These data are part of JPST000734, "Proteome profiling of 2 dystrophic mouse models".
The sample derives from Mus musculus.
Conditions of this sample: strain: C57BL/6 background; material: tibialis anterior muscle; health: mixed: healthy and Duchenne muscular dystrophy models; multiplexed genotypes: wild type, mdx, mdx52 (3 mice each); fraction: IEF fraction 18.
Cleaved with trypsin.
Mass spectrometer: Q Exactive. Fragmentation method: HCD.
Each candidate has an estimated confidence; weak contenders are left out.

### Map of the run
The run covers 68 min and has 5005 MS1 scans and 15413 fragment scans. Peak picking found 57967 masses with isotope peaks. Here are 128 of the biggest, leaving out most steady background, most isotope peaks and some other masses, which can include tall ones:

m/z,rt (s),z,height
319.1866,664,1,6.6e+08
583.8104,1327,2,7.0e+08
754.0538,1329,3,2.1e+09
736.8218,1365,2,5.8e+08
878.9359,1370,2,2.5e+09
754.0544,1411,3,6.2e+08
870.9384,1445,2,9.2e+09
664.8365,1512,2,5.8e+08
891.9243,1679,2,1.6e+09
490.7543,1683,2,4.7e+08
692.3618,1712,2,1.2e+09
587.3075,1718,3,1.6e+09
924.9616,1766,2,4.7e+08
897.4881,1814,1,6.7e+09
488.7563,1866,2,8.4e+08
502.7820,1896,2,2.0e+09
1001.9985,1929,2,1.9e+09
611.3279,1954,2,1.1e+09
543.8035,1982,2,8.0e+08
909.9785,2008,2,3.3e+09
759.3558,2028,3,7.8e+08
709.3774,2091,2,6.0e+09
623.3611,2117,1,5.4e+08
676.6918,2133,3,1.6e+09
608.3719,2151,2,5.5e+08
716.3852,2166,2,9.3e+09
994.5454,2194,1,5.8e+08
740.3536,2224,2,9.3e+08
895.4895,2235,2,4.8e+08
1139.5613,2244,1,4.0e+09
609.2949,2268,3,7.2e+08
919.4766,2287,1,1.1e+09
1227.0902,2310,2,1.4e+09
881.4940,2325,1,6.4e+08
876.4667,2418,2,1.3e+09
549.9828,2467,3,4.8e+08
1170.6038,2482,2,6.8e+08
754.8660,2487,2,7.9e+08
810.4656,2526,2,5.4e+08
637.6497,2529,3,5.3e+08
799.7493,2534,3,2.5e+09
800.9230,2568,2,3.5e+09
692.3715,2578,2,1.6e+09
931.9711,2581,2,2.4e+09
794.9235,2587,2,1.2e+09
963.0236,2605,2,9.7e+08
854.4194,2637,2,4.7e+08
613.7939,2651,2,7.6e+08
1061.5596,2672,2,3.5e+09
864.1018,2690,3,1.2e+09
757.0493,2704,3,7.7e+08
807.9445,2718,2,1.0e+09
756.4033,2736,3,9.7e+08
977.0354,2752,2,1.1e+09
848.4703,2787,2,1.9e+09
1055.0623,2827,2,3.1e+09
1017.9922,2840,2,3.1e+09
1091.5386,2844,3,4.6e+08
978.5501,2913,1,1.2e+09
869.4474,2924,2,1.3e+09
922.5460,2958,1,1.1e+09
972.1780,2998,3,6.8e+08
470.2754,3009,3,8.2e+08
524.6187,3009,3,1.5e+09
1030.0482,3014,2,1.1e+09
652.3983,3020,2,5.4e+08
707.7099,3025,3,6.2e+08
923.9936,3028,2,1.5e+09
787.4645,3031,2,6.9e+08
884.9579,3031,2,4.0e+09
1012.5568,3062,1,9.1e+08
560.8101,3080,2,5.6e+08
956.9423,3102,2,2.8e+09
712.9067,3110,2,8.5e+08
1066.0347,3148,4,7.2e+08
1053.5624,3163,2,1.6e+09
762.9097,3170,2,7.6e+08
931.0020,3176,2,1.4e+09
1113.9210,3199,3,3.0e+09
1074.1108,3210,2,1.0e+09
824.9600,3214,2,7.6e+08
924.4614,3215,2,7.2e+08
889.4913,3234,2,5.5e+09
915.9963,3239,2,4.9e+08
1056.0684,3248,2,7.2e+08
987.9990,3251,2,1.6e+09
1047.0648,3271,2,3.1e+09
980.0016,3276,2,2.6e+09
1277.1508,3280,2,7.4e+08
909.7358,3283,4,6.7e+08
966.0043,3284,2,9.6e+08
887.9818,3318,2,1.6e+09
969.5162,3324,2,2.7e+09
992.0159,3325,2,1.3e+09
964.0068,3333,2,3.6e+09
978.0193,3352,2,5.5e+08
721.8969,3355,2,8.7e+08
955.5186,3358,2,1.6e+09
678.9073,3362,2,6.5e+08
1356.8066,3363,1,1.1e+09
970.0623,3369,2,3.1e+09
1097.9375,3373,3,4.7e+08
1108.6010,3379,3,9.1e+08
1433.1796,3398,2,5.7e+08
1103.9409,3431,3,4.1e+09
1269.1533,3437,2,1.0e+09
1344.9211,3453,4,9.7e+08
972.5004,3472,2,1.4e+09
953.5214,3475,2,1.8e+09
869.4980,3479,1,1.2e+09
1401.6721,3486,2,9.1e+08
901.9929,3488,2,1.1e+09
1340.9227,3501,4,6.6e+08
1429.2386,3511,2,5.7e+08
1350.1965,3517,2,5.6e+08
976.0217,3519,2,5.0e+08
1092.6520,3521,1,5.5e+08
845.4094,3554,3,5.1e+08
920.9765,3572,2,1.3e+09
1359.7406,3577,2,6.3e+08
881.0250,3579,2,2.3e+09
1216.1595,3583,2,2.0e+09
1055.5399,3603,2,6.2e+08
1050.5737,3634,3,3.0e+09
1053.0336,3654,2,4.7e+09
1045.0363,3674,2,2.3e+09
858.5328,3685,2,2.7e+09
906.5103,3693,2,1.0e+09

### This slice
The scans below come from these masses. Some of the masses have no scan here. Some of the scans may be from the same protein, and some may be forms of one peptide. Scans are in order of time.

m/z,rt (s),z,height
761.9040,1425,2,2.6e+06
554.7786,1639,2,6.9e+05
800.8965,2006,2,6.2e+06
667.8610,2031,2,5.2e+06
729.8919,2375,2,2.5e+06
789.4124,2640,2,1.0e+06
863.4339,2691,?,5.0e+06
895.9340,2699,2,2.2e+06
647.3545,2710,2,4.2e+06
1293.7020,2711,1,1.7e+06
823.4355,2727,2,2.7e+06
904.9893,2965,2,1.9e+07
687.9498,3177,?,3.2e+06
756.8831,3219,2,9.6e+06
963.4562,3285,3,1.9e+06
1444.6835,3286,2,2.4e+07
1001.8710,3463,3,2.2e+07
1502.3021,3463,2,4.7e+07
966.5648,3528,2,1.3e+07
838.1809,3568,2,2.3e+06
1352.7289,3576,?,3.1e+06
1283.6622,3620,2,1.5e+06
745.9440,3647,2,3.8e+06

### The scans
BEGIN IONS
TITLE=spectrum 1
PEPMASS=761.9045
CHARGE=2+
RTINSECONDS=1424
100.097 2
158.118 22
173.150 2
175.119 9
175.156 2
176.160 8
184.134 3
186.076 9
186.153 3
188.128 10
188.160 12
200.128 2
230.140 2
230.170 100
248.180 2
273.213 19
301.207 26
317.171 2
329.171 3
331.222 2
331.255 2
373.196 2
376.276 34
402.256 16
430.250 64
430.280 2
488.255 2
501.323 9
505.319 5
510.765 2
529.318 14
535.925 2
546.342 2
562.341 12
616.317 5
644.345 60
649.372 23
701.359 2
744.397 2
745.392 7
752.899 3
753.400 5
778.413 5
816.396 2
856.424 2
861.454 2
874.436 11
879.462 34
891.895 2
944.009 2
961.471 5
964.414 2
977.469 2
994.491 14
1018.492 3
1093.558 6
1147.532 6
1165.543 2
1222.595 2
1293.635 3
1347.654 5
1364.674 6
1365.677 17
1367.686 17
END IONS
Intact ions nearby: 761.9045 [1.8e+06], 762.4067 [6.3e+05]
Sequence: (tmt)-AEVDTESGEK(tmt) (very high)
Ion assignments:
  376.276 y1
  505.319 y2
  562.341 y3
  649.372 y4
  778.413 y5
  879.462 y6
  994.491 y7
  1093.558 y8
  1222.595 y9
  301.207 b1
  430.250 b2
  529.318 b3
  644.345 b4
  745.392 b5
  874.436 b6
  961.471 b7
  1018.492 b8
  1147.532 b9
  861.454 y6-H2O
  977.469 y7-NH3
  856.424 b6-H2O
  273.213 a1
  402.256 a2
  501.323 a3
  752.899 p-H2O(2+)
  230.170 cleaved tag
  753.400 p-H2O(2+) M+1

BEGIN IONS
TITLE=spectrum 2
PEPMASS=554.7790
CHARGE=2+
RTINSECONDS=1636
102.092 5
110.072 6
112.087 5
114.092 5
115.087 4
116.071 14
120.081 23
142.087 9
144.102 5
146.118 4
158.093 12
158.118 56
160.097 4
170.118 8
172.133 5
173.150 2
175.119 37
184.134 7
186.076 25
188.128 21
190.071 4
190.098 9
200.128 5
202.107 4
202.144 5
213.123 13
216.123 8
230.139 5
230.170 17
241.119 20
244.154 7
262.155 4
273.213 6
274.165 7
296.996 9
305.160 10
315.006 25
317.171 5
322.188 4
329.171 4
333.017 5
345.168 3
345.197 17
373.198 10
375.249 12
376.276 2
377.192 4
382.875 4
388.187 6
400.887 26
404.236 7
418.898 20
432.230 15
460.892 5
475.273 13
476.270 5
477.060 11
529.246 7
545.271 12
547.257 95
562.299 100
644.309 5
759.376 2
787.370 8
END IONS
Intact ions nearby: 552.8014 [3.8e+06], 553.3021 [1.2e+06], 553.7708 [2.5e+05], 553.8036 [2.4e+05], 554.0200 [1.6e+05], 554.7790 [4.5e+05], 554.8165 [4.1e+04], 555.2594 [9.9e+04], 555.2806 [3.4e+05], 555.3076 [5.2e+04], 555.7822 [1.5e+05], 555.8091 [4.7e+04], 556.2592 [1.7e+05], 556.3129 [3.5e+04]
Sequence: (tmt)-DSDPE(me)FR (high)
Ion assignments:
  175.119 y1
  322.188 y2
  562.299 y4
  345.197 b1
  432.230 b2
  547.257 b3
  644.309 b4
  787.370 b5
  158.093 y1-NH3
  305.160 y2-NH3
  545.271 y4-NH3
  529.246 b3-H2O
  404.236 a2
  759.376 a5
  213.123 internal-PE(me)-CO
  241.119 internal-PE(me)
  388.187 internal-PE(me)F
  112.087 immonium R-NH3
  120.081 immonium F
  230.170 cleaved tag

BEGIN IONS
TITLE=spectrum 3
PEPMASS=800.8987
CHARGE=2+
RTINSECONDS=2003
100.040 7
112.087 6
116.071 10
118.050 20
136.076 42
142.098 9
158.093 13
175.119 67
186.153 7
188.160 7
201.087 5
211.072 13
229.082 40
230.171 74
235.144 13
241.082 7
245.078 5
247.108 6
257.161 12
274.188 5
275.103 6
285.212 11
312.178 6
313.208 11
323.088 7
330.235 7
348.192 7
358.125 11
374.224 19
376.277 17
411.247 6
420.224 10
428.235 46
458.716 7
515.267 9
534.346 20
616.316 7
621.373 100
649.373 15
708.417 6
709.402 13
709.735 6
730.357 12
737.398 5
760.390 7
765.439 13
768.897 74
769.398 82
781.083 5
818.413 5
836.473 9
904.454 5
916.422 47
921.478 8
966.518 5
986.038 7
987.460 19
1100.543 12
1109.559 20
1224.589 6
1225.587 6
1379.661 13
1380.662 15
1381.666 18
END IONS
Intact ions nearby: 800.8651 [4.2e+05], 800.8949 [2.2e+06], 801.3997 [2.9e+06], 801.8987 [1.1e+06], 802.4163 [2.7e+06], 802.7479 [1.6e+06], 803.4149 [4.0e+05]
Sequence: (tmt)-M(ox)DSTNADALYVR (very high)
Ion assignments:
  175.119 y1
  274.188 y2
  621.373 y5
  921.478 y8
  1109.559 y10
  1224.589 y11
  158.093 y1-NH3
  257.161 y2-NH3
  420.224 y3-NH3
  904.454 y8-NH3
  428.235 b2-CH4SO
  515.267 b3-CH4SO
  616.316 b4-CH4SO
  730.357 b5-CH4SO
  916.422 b7-CH4SO
  987.460 b8-CH4SO
  1100.543 b9-CH4SO
  768.897 p-CH4SO(2+)
  348.192 internal-ALY
  112.087 immonium R-NH3
  136.076 immonium Y
  230.171 cleaved tag
  769.398 p-CH4SO(2+) M+1
  1225.587 y11 M+1

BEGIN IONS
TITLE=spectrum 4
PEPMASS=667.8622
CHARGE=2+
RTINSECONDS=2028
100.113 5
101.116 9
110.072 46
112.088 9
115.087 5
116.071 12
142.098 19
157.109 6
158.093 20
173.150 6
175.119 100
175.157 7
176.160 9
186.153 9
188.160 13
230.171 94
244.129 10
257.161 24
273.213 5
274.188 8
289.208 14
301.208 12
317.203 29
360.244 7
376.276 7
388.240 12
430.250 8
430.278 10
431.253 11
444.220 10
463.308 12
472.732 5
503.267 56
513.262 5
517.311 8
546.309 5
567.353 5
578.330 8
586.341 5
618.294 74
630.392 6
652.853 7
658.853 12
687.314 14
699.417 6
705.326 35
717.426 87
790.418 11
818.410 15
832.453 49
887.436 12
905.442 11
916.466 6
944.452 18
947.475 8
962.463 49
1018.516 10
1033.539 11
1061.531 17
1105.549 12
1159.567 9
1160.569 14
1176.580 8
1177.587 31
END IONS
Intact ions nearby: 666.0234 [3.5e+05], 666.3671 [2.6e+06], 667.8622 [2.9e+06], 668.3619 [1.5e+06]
Sequence: (tmt)-SADDSLSGVVR (very high)
Ion assignments:
  175.119 y1
  274.188 y2
  430.278 y4
  517.311 y5
  630.392 y6
  717.426 y7
  832.453 y8
  947.475 y9
  1018.516 y10
  317.203 b1
  388.240 b2
  503.267 b3
  618.294 b4
  705.326 b5
  818.410 b6
  905.442 b7
  962.463 b8
  1061.531 b9
  157.109 y1-H2O
  158.093 y1-NH3
  257.161 y2-NH3
  699.417 y7-H2O
  687.314 b5-H2O
  887.436 b7-H2O
  944.452 b8-H2O
  289.208 a1
  360.244 a2
  790.418 a6
  1033.539 a9
  658.853 p-H2O(2+)
  244.129 internal-SGV
  112.088 immonium R-NH3
  230.171 cleaved tag

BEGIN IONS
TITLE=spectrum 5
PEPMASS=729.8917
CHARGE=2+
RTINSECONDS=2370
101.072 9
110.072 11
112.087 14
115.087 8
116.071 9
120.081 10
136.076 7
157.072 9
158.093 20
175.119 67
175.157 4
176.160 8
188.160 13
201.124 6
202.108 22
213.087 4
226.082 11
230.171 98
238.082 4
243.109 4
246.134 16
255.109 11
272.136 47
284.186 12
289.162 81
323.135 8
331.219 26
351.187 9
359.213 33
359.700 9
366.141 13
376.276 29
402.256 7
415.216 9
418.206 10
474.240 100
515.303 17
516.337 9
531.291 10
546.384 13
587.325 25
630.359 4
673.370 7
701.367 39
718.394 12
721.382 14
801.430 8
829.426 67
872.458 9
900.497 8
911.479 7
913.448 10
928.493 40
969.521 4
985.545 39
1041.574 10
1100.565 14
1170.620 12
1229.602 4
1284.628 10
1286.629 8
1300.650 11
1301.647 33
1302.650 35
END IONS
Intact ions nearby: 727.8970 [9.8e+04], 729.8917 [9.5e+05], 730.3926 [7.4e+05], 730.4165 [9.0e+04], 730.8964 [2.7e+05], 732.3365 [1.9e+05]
Sequence: (tmt)-EDLNQVIENR (very high)
Ion assignments:
  175.119 y1
  289.162 y2
  418.206 y3
  531.291 y4
  630.359 y5
  872.458 y7
  985.545 y8
  1100.565 y9
  359.213 b1
  474.240 b2
  587.325 b3
  701.367 b4
  829.426 b5
  928.493 b6
  1041.574 b7
  1170.620 b8
  158.093 y1-NH3
  272.136 y2-NH3
  331.219 a1
  673.370 a4
  801.430 a5
  900.497 a6
  721.382 p-NH3(2+)
  243.109 internal-NQ
  101.072 immonium Q
  112.087 immonium R-NH3
  230.171 cleaved tag

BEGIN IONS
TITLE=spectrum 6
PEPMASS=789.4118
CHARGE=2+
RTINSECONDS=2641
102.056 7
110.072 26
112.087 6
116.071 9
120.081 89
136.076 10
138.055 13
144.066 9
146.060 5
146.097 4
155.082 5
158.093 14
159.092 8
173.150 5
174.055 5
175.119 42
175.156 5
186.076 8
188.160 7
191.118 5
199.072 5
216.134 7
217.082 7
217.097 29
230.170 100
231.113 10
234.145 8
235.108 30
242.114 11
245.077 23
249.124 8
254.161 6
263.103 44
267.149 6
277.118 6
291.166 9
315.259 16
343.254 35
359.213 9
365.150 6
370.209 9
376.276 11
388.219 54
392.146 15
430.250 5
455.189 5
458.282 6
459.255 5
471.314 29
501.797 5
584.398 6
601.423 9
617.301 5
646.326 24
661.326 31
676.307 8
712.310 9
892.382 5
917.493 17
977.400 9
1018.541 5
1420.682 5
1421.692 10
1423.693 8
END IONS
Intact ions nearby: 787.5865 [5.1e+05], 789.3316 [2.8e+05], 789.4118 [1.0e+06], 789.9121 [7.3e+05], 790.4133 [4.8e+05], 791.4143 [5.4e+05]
Sequence: (tmt)-LQLW(diox)DTAGQER (moderate)
Ion assignments:
  175.119 y1
  661.326 y6
  343.254 b1
  471.314 b2
  584.398 b3
  917.493 b5
  1018.541 b6
  158.093 y1-NH3
  977.400 y8-NH3
  315.259 a1
  102.056 immonium E
  112.087 immonium R-NH3
  159.092 immonium W
  230.170 cleaved tag

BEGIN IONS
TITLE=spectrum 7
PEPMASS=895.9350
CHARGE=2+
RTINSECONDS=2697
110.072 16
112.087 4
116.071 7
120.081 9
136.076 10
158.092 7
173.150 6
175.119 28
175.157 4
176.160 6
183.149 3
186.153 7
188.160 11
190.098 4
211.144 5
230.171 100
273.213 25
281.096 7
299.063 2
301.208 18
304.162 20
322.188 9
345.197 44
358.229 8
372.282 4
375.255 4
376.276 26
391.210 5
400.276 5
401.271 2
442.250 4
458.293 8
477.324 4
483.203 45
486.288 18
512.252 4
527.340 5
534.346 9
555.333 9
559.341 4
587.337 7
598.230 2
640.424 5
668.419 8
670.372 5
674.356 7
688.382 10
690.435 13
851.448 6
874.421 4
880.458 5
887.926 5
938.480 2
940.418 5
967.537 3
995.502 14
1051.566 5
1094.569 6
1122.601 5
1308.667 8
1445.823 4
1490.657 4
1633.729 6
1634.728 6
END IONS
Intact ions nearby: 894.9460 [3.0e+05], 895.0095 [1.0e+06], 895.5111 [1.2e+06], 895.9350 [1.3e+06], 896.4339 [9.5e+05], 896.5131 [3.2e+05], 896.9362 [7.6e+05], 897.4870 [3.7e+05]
Sequence: no peptide assigned

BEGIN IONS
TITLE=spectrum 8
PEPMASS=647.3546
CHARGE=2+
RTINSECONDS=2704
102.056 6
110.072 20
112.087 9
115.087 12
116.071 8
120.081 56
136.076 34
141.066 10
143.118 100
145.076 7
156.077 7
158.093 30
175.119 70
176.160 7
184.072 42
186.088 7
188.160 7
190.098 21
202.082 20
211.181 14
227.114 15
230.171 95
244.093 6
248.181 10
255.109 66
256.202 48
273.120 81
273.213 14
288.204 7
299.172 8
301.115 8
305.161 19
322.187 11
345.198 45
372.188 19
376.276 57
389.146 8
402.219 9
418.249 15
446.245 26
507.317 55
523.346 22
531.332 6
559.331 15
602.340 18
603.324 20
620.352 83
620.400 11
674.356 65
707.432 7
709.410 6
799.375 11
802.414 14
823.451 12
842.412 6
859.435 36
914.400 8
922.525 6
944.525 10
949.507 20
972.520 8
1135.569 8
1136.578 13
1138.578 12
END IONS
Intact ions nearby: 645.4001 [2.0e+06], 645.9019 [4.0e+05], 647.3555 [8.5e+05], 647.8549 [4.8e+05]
Sequence: (tmt)-DTIDQGLFR (very high)
Ion assignments:
  175.119 y1
  322.187 y2
  620.352 y5
  949.507 y8
  345.198 b1
  446.245 b2
  559.331 b3
  674.356 b4
  802.414 b5
  859.435 b6
  972.520 b7
  158.093 y1-NH3
  305.161 y2-NH3
  603.324 y5-NH3
  842.412 b6-NH3
  418.249 a2
  531.332 a3
  944.525 a7
  299.172 internal-QGL
  301.115 internal-DQG
  112.087 immonium R-NH3
  120.081 immonium F
  230.171 cleaved tag

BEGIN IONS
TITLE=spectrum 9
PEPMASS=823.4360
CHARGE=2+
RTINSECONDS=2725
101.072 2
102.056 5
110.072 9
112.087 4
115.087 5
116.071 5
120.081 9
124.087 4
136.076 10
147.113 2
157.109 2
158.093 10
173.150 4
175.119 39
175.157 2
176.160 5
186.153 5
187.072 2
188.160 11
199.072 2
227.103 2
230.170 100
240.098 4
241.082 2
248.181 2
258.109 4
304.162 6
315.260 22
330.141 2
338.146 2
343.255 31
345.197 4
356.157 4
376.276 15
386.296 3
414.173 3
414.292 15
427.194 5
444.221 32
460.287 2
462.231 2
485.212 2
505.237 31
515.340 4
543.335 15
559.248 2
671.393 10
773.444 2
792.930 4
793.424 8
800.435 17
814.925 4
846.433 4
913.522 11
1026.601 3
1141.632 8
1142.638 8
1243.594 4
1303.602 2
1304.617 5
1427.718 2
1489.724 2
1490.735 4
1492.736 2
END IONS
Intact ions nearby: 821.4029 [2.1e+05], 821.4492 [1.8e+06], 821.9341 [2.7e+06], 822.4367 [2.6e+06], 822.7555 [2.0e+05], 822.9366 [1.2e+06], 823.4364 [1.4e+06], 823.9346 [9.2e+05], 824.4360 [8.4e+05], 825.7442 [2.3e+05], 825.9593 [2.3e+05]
Sequence: (tmt)-LAEQELLDSNER (very high)
Ion assignments:
  175.119 y1
  304.162 y2
  505.237 y4
  846.433 y7
  343.255 b1
  414.292 b2
  543.335 b3
  671.393 b4
  800.435 b5
  913.522 b6
  1026.601 b7
  1141.632 b8
  157.109 y1-H2O
  158.093 y1-NH3
  315.260 a1
  386.296 a2
  515.340 a3
  814.925 p-NH3(2+)
  240.098 internal-EQ-H2O
  258.109 internal-EQ
  101.072 immonium Q
  102.056 immonium E
  112.087 immonium R-NH3
  230.170 cleaved tag
  1142.638 b8 M+1

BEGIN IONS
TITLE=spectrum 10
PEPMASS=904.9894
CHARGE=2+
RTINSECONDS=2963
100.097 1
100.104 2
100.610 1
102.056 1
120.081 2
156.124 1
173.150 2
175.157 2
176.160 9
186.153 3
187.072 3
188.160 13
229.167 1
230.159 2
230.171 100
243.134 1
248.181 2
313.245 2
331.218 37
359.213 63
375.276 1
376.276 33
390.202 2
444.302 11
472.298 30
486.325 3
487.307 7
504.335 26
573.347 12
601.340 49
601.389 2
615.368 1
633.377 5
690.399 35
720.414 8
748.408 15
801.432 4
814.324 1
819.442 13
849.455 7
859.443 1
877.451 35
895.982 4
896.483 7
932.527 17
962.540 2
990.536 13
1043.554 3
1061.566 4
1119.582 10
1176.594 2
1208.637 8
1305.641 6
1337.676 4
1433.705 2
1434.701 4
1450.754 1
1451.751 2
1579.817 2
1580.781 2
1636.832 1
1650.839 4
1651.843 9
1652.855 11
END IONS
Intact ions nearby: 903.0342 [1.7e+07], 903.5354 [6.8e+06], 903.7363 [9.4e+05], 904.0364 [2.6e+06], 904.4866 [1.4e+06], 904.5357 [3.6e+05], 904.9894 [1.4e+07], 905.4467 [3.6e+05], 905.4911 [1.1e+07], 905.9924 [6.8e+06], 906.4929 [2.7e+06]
Sequence: (tmt)-ELEFELEGEQK(tmt) (very high)
Ion assignments:
  376.276 y1
  504.335 y2
  633.377 y3
  690.399 y4
  819.442 y5
  932.527 y6
  1061.566 y7
  1208.637 y8
  1337.676 y9
  1450.754 y10
  359.213 b1
  472.298 b2
  601.340 b3
  748.408 b4
  877.451 b5
  990.536 b6
  1119.582 b7
  1176.594 b8
  1305.641 b9
  1433.705 b10
  486.325 y2-H2O
  487.307 y2-NH3
  615.368 y3-H2O
  801.432 y5-H2O
  1043.554 y7-H2O
  859.443 b5-H2O
  331.218 a1
  444.302 a2
  573.347 a3
  720.414 a4
  849.455 a5
  962.540 a6
  895.982 p-H2O(2+)
  896.483 p-NH3(2+)
  187.072 internal-EG
  243.134 internal-LE
  390.202 internal-LEF
  102.056 immonium E
  120.081 immonium F
  230.171 cleaved tag
  1451.751 y10 M+1

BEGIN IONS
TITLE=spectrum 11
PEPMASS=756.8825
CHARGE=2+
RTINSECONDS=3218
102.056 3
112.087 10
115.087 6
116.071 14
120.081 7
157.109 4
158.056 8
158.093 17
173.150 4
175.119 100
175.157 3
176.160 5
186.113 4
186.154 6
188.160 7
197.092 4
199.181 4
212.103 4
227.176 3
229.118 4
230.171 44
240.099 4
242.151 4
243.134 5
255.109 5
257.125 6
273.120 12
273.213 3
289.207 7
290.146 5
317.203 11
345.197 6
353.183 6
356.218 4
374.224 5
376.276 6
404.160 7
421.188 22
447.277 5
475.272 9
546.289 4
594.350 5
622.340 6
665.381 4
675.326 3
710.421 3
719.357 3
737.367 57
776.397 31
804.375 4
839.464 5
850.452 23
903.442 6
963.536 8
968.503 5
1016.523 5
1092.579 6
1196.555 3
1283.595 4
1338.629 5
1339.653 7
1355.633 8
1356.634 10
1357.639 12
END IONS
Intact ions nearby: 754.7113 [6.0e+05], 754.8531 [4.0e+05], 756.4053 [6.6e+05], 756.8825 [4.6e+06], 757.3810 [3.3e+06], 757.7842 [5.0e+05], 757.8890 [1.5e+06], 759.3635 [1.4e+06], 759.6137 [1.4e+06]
Sequence: (tmt)-SGTFDLLEMDR (very high)
Ion assignments:
  175.119 y1
  290.146 y2
  421.188 y3
  776.397 y6
  1196.555 y10
  317.203 b1
  374.224 b2
  475.272 b3
  622.340 b4
  737.367 b5
  850.452 b6
  963.536 b7
  1092.579 b8
  157.109 y1-H2O
  158.093 y1-NH3
  273.120 y2-NH3
  404.160 y3-NH3
  719.357 b5-H2O
  289.207 a1
  447.277 a3
  594.350 a4
  199.181 internal-LL-CO
  227.176 internal-LL
  229.118 internal-DL
  243.134 internal-LE
  356.218 internal-LLE
  102.056 immonium E
  112.087 immonium R-NH3
  120.081 immonium F
  230.171 cleaved tag

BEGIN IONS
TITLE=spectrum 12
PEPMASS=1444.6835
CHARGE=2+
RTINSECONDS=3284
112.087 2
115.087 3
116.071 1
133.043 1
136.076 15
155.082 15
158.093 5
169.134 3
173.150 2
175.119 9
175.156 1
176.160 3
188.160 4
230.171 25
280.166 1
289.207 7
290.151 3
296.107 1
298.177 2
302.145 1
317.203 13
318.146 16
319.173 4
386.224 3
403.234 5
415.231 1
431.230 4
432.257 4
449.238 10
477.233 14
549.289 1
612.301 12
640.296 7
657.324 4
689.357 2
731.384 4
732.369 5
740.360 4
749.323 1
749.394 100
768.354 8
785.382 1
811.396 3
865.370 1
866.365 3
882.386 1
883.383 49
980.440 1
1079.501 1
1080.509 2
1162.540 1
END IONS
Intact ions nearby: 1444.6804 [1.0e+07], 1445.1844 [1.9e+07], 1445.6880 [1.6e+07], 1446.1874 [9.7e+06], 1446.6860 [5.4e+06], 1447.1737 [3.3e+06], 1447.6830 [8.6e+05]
Sequence: (tmt)-SC(cam)YQDPVTLQLAC(cam)VC(cam)DPGYIGSR (very high)
Ion assignments:
  175.119 y1
  319.173 y3
  432.257 y4
  749.394 y7
  317.203 b1
  477.233 b2
  640.296 b3
  768.354 b4
  883.383 b5
  980.440 b6
  1079.501 b7
  158.093 y1-NH3
  302.145 y3-NH3
  415.231 y4-NH3
  731.384 y7-H2O
  732.369 y7-NH3
  865.370 b5-H2O
  866.365 b5-NH3
  1162.540 b8-H2O
  289.207 a1
  449.238 a2
  612.301 a3
  740.360 a4
  155.082 internal-PG
  280.166 internal-PVT-H2O
  298.177 internal-PVT
  318.146 internal-PGY
  431.230 internal-PGYI
  112.087 immonium R-NH3
  133.043 immonium C(cam)
  136.076 immonium Y
  230.171 cleaved tag

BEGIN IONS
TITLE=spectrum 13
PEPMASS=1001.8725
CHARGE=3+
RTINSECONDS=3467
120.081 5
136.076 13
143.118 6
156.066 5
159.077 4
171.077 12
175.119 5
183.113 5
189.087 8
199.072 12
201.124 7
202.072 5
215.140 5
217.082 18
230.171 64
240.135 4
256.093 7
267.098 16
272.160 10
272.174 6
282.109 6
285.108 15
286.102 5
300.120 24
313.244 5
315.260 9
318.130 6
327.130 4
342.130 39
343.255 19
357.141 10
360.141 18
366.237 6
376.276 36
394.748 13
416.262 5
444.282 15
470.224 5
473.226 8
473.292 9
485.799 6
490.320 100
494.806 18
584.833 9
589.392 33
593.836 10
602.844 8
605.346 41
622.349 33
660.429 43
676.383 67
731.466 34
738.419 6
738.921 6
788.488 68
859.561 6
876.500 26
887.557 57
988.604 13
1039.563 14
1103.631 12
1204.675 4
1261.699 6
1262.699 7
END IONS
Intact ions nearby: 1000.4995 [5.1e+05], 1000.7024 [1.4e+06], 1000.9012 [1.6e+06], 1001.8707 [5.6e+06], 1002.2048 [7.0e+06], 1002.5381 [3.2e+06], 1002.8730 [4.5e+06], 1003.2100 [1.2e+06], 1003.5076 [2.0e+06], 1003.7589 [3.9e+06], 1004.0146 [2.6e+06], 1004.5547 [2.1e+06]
Sequence: (tmt)-IFVAAGVTDTGLTSSSEVYSIADNK(tmt) (very high)
Ion assignments:
  376.276 y1
  605.346 y3
  676.383 y4
  876.500 y6
  1039.563 y7
  343.255 b1
  490.320 b2
  589.392 b3
  660.429 b4
  731.466 b5
  788.488 b6
  887.557 b7
  988.604 b8
  1103.631 b9
  1204.675 b10
  1261.699 b11
  473.292 y2-NH3
  315.260 a1
  859.561 a7
  159.077 internal-TG
  171.077 internal-TS-H2O
  183.113 internal-VT-H2O
  189.087 internal-TS
  199.072 internal-TD-H2O
  201.124 internal-VT
  215.140 internal-LT
  217.082 internal-TD
  272.160 internal-TGL
  300.120 internal-TDT-H2O
  318.130 internal-TDT
  120.081 immonium F
  136.076 immonium Y
  230.171 cleaved tag
  1262.699 b11 M+1

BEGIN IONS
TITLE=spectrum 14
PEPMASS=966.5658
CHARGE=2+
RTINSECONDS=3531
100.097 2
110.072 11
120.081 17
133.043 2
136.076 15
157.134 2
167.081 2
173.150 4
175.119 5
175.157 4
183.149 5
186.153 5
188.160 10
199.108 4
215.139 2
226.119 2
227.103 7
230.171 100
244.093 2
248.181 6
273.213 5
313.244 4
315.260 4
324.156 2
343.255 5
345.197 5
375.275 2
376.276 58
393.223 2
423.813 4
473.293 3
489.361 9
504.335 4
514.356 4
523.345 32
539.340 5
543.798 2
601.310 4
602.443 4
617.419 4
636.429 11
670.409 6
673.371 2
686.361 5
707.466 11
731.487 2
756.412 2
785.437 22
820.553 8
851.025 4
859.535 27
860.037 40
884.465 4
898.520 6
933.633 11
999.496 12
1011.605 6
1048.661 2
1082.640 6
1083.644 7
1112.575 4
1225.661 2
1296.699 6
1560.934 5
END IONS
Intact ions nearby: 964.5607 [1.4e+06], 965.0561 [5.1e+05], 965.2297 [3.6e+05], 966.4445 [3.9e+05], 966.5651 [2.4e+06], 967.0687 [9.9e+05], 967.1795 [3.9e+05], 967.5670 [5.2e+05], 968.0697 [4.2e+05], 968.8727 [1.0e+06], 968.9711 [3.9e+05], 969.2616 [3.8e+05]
Sequence: (ac)-GDPSK(tmt)QDILAIFK(tmt) (very high)
Ion assignments:
  376.276 y1
  523.345 y2
  636.429 y3
  707.466 y4
  820.553 y5
  933.633 y6
  1048.661 y7
  859.535 y11(2+)
  756.412 b5
  884.465 b6
  999.496 b7
  1112.575 b8
  1225.661 b9
  1296.699 b10
  851.025 y11-NH3(2+)
  670.409 internal-PSK(tmt)Q
  785.437 internal-PSK(tmt)QD
  898.520 internal-PSK(tmt)QDI
  120.081 immonium F
  230.171 cleaved tag
  860.037 y11(2+) M+1

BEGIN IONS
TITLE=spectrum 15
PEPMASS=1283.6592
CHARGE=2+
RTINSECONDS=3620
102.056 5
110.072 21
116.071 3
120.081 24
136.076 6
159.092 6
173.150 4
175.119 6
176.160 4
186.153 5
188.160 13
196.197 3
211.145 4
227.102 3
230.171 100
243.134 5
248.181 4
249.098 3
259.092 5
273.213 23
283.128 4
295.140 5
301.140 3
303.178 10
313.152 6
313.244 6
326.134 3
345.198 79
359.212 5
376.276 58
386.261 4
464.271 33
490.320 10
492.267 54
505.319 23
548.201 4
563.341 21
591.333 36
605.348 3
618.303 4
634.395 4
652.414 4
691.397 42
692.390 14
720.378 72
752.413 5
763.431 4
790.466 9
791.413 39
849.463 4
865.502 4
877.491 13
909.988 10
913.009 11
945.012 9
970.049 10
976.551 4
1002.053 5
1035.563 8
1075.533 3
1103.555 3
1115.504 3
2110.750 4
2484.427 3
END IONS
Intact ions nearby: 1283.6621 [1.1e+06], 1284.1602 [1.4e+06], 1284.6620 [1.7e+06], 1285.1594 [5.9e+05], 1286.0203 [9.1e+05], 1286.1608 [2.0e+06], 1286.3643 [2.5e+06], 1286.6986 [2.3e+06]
Sequence: (tmt)-DFVEAPSQMLENWVWEK(tmt) (very high)
Ion assignments:
  376.276 y1
  505.319 y2
  691.397 y3
  790.466 y4
  976.551 y5
  345.198 b1
  492.267 b2
  591.333 b3
  720.378 b4
  791.413 b5
  1103.555 b8
  464.271 a2
  563.341 a3
  243.134 internal-LE
  295.140 internal-PSQ-H2O
  313.152 internal-PSQ
  102.056 immonium E
  120.081 immonium F
  159.092 immonium W
  230.171 cleaved tag

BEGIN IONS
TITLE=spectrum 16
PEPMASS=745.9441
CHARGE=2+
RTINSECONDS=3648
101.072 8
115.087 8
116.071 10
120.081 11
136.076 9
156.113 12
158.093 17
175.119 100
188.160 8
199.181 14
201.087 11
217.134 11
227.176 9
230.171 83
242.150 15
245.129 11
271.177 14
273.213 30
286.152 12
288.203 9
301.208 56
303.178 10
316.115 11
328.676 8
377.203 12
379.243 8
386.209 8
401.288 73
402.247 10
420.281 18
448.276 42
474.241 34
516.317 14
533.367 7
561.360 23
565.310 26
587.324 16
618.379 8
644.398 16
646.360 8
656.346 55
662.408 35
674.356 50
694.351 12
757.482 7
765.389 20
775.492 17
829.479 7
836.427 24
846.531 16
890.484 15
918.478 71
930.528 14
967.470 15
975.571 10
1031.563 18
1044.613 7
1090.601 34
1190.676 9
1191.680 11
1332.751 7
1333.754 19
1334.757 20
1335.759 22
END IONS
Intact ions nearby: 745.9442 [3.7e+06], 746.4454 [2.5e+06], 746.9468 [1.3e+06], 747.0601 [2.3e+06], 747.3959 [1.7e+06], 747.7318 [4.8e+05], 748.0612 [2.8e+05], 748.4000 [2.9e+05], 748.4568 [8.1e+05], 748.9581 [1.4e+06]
Sequence: (tmt)-AFLTLAEDILR (very high)
Ion assignments:
  175.119 y1
  288.203 y2
  401.288 y3
  516.317 y4
  829.479 y7
  930.528 y8
  1190.676 y10
  301.208 b1
  448.276 b2
  561.360 b3
  662.408 b4
  775.492 b5
  846.531 b6
  975.571 b7
  1090.601 b8
  158.093 y1-NH3
  271.177 y2-NH3
  587.324 y10-NH3(2+)
  644.398 b4-H2O
  757.482 b5-H2O
  273.213 a1
  420.281 a2
  533.367 a3
  199.181 internal-IL-CO
  201.087 internal-AE
  227.176 internal-IL
  316.115 internal-AED
  120.081 immonium F
  230.171 cleaved tag
  1191.680 y10 M+1

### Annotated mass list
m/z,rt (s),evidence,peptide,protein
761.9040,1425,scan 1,(tmt)-AEVDTESGEK(tmt),Srl
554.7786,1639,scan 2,(tmt)-DSDPE(me)FR,Pank4
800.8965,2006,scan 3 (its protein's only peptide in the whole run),(tmt)-M(ox)DSTNADALYVR,Dnajc7 (rests on one peptide)
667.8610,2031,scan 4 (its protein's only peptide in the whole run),(tmt)-SADDSLSGVVR,Llgl1 (rests on one peptide)
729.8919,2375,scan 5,(tmt)-EDLNQVIENR,Srl (or a close relative)
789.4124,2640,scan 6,(tmt)-LQLW(diox)DTAGQER (uncertain),"Rab10 (or a close relative), if the peptide is right"
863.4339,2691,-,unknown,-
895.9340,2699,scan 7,unknown,-
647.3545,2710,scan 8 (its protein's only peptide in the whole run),(tmt)-DTIDQGLFR,Eif2ak4 (rests on one peptide)
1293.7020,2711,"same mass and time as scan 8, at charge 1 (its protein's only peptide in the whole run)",(tmt)-DTIDQGLFR,Eif2ak4 (rests on one peptide)
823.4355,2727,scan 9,(tmt)-LAEQELLDSNER,Myh3
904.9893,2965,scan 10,(tmt)-ELEFELEGEQK(tmt),Myh3
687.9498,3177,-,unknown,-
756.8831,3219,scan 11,(tmt)-SGTFDLLEMDR,Pank4
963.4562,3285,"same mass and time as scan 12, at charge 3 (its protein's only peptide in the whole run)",(tmt)-SC(cam)YQDPVTLQLAC(cam)VC(cam)DPGYIGSR,Lamb1 (rests on one peptide)
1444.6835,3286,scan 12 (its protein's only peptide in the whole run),(tmt)-SC(cam)YQDPVTLQLAC(cam)VC(cam)DPGYIGSR,Lamb1 (rests on one peptide)
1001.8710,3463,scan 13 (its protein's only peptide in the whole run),(tmt)-IFVAAGVTDTGLTSSSEVYSIADNK(tmt),Klhl40 (rests on one peptide)
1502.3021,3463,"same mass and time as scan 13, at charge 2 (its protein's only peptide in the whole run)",(tmt)-IFVAAGVTDTGLTSSSEVYSIADNK(tmt),Klhl40 (rests on one peptide)
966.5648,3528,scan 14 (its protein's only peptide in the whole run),(ac)-GDPSK(tmt)QDILAIFK(tmt),Arfgap3 (rests on one peptide)
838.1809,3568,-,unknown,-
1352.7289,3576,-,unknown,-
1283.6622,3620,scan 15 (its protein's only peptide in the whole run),(tmt)-DFVEAPSQMLENWVWEK(tmt),Thop1 (rests on one peptide)
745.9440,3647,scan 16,(tmt)-AFLTLAEDILR,Rab10

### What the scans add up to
- Scans 1 and 5: 2 peptides of Isoform 2 of Sarcalumenin (Srl, Q7TQ48-1). These scans cover residues 298-307 and 753-762 of its 910 residues. 1 of the peptides could also come from a close relative.
- Scans 2 and 11: 2 peptides of 4'-phosphopantetheine phosphatase (Pank4, Q80YV4). These scans cover residues 172-178 and 404-414 of its 820 residues.
- Scans 9 and 10: 2 peptides of Myosin-3 (Myh3, P13541). These scans cover residues 1702-1713 and 1822-1832 of its 1940 residues.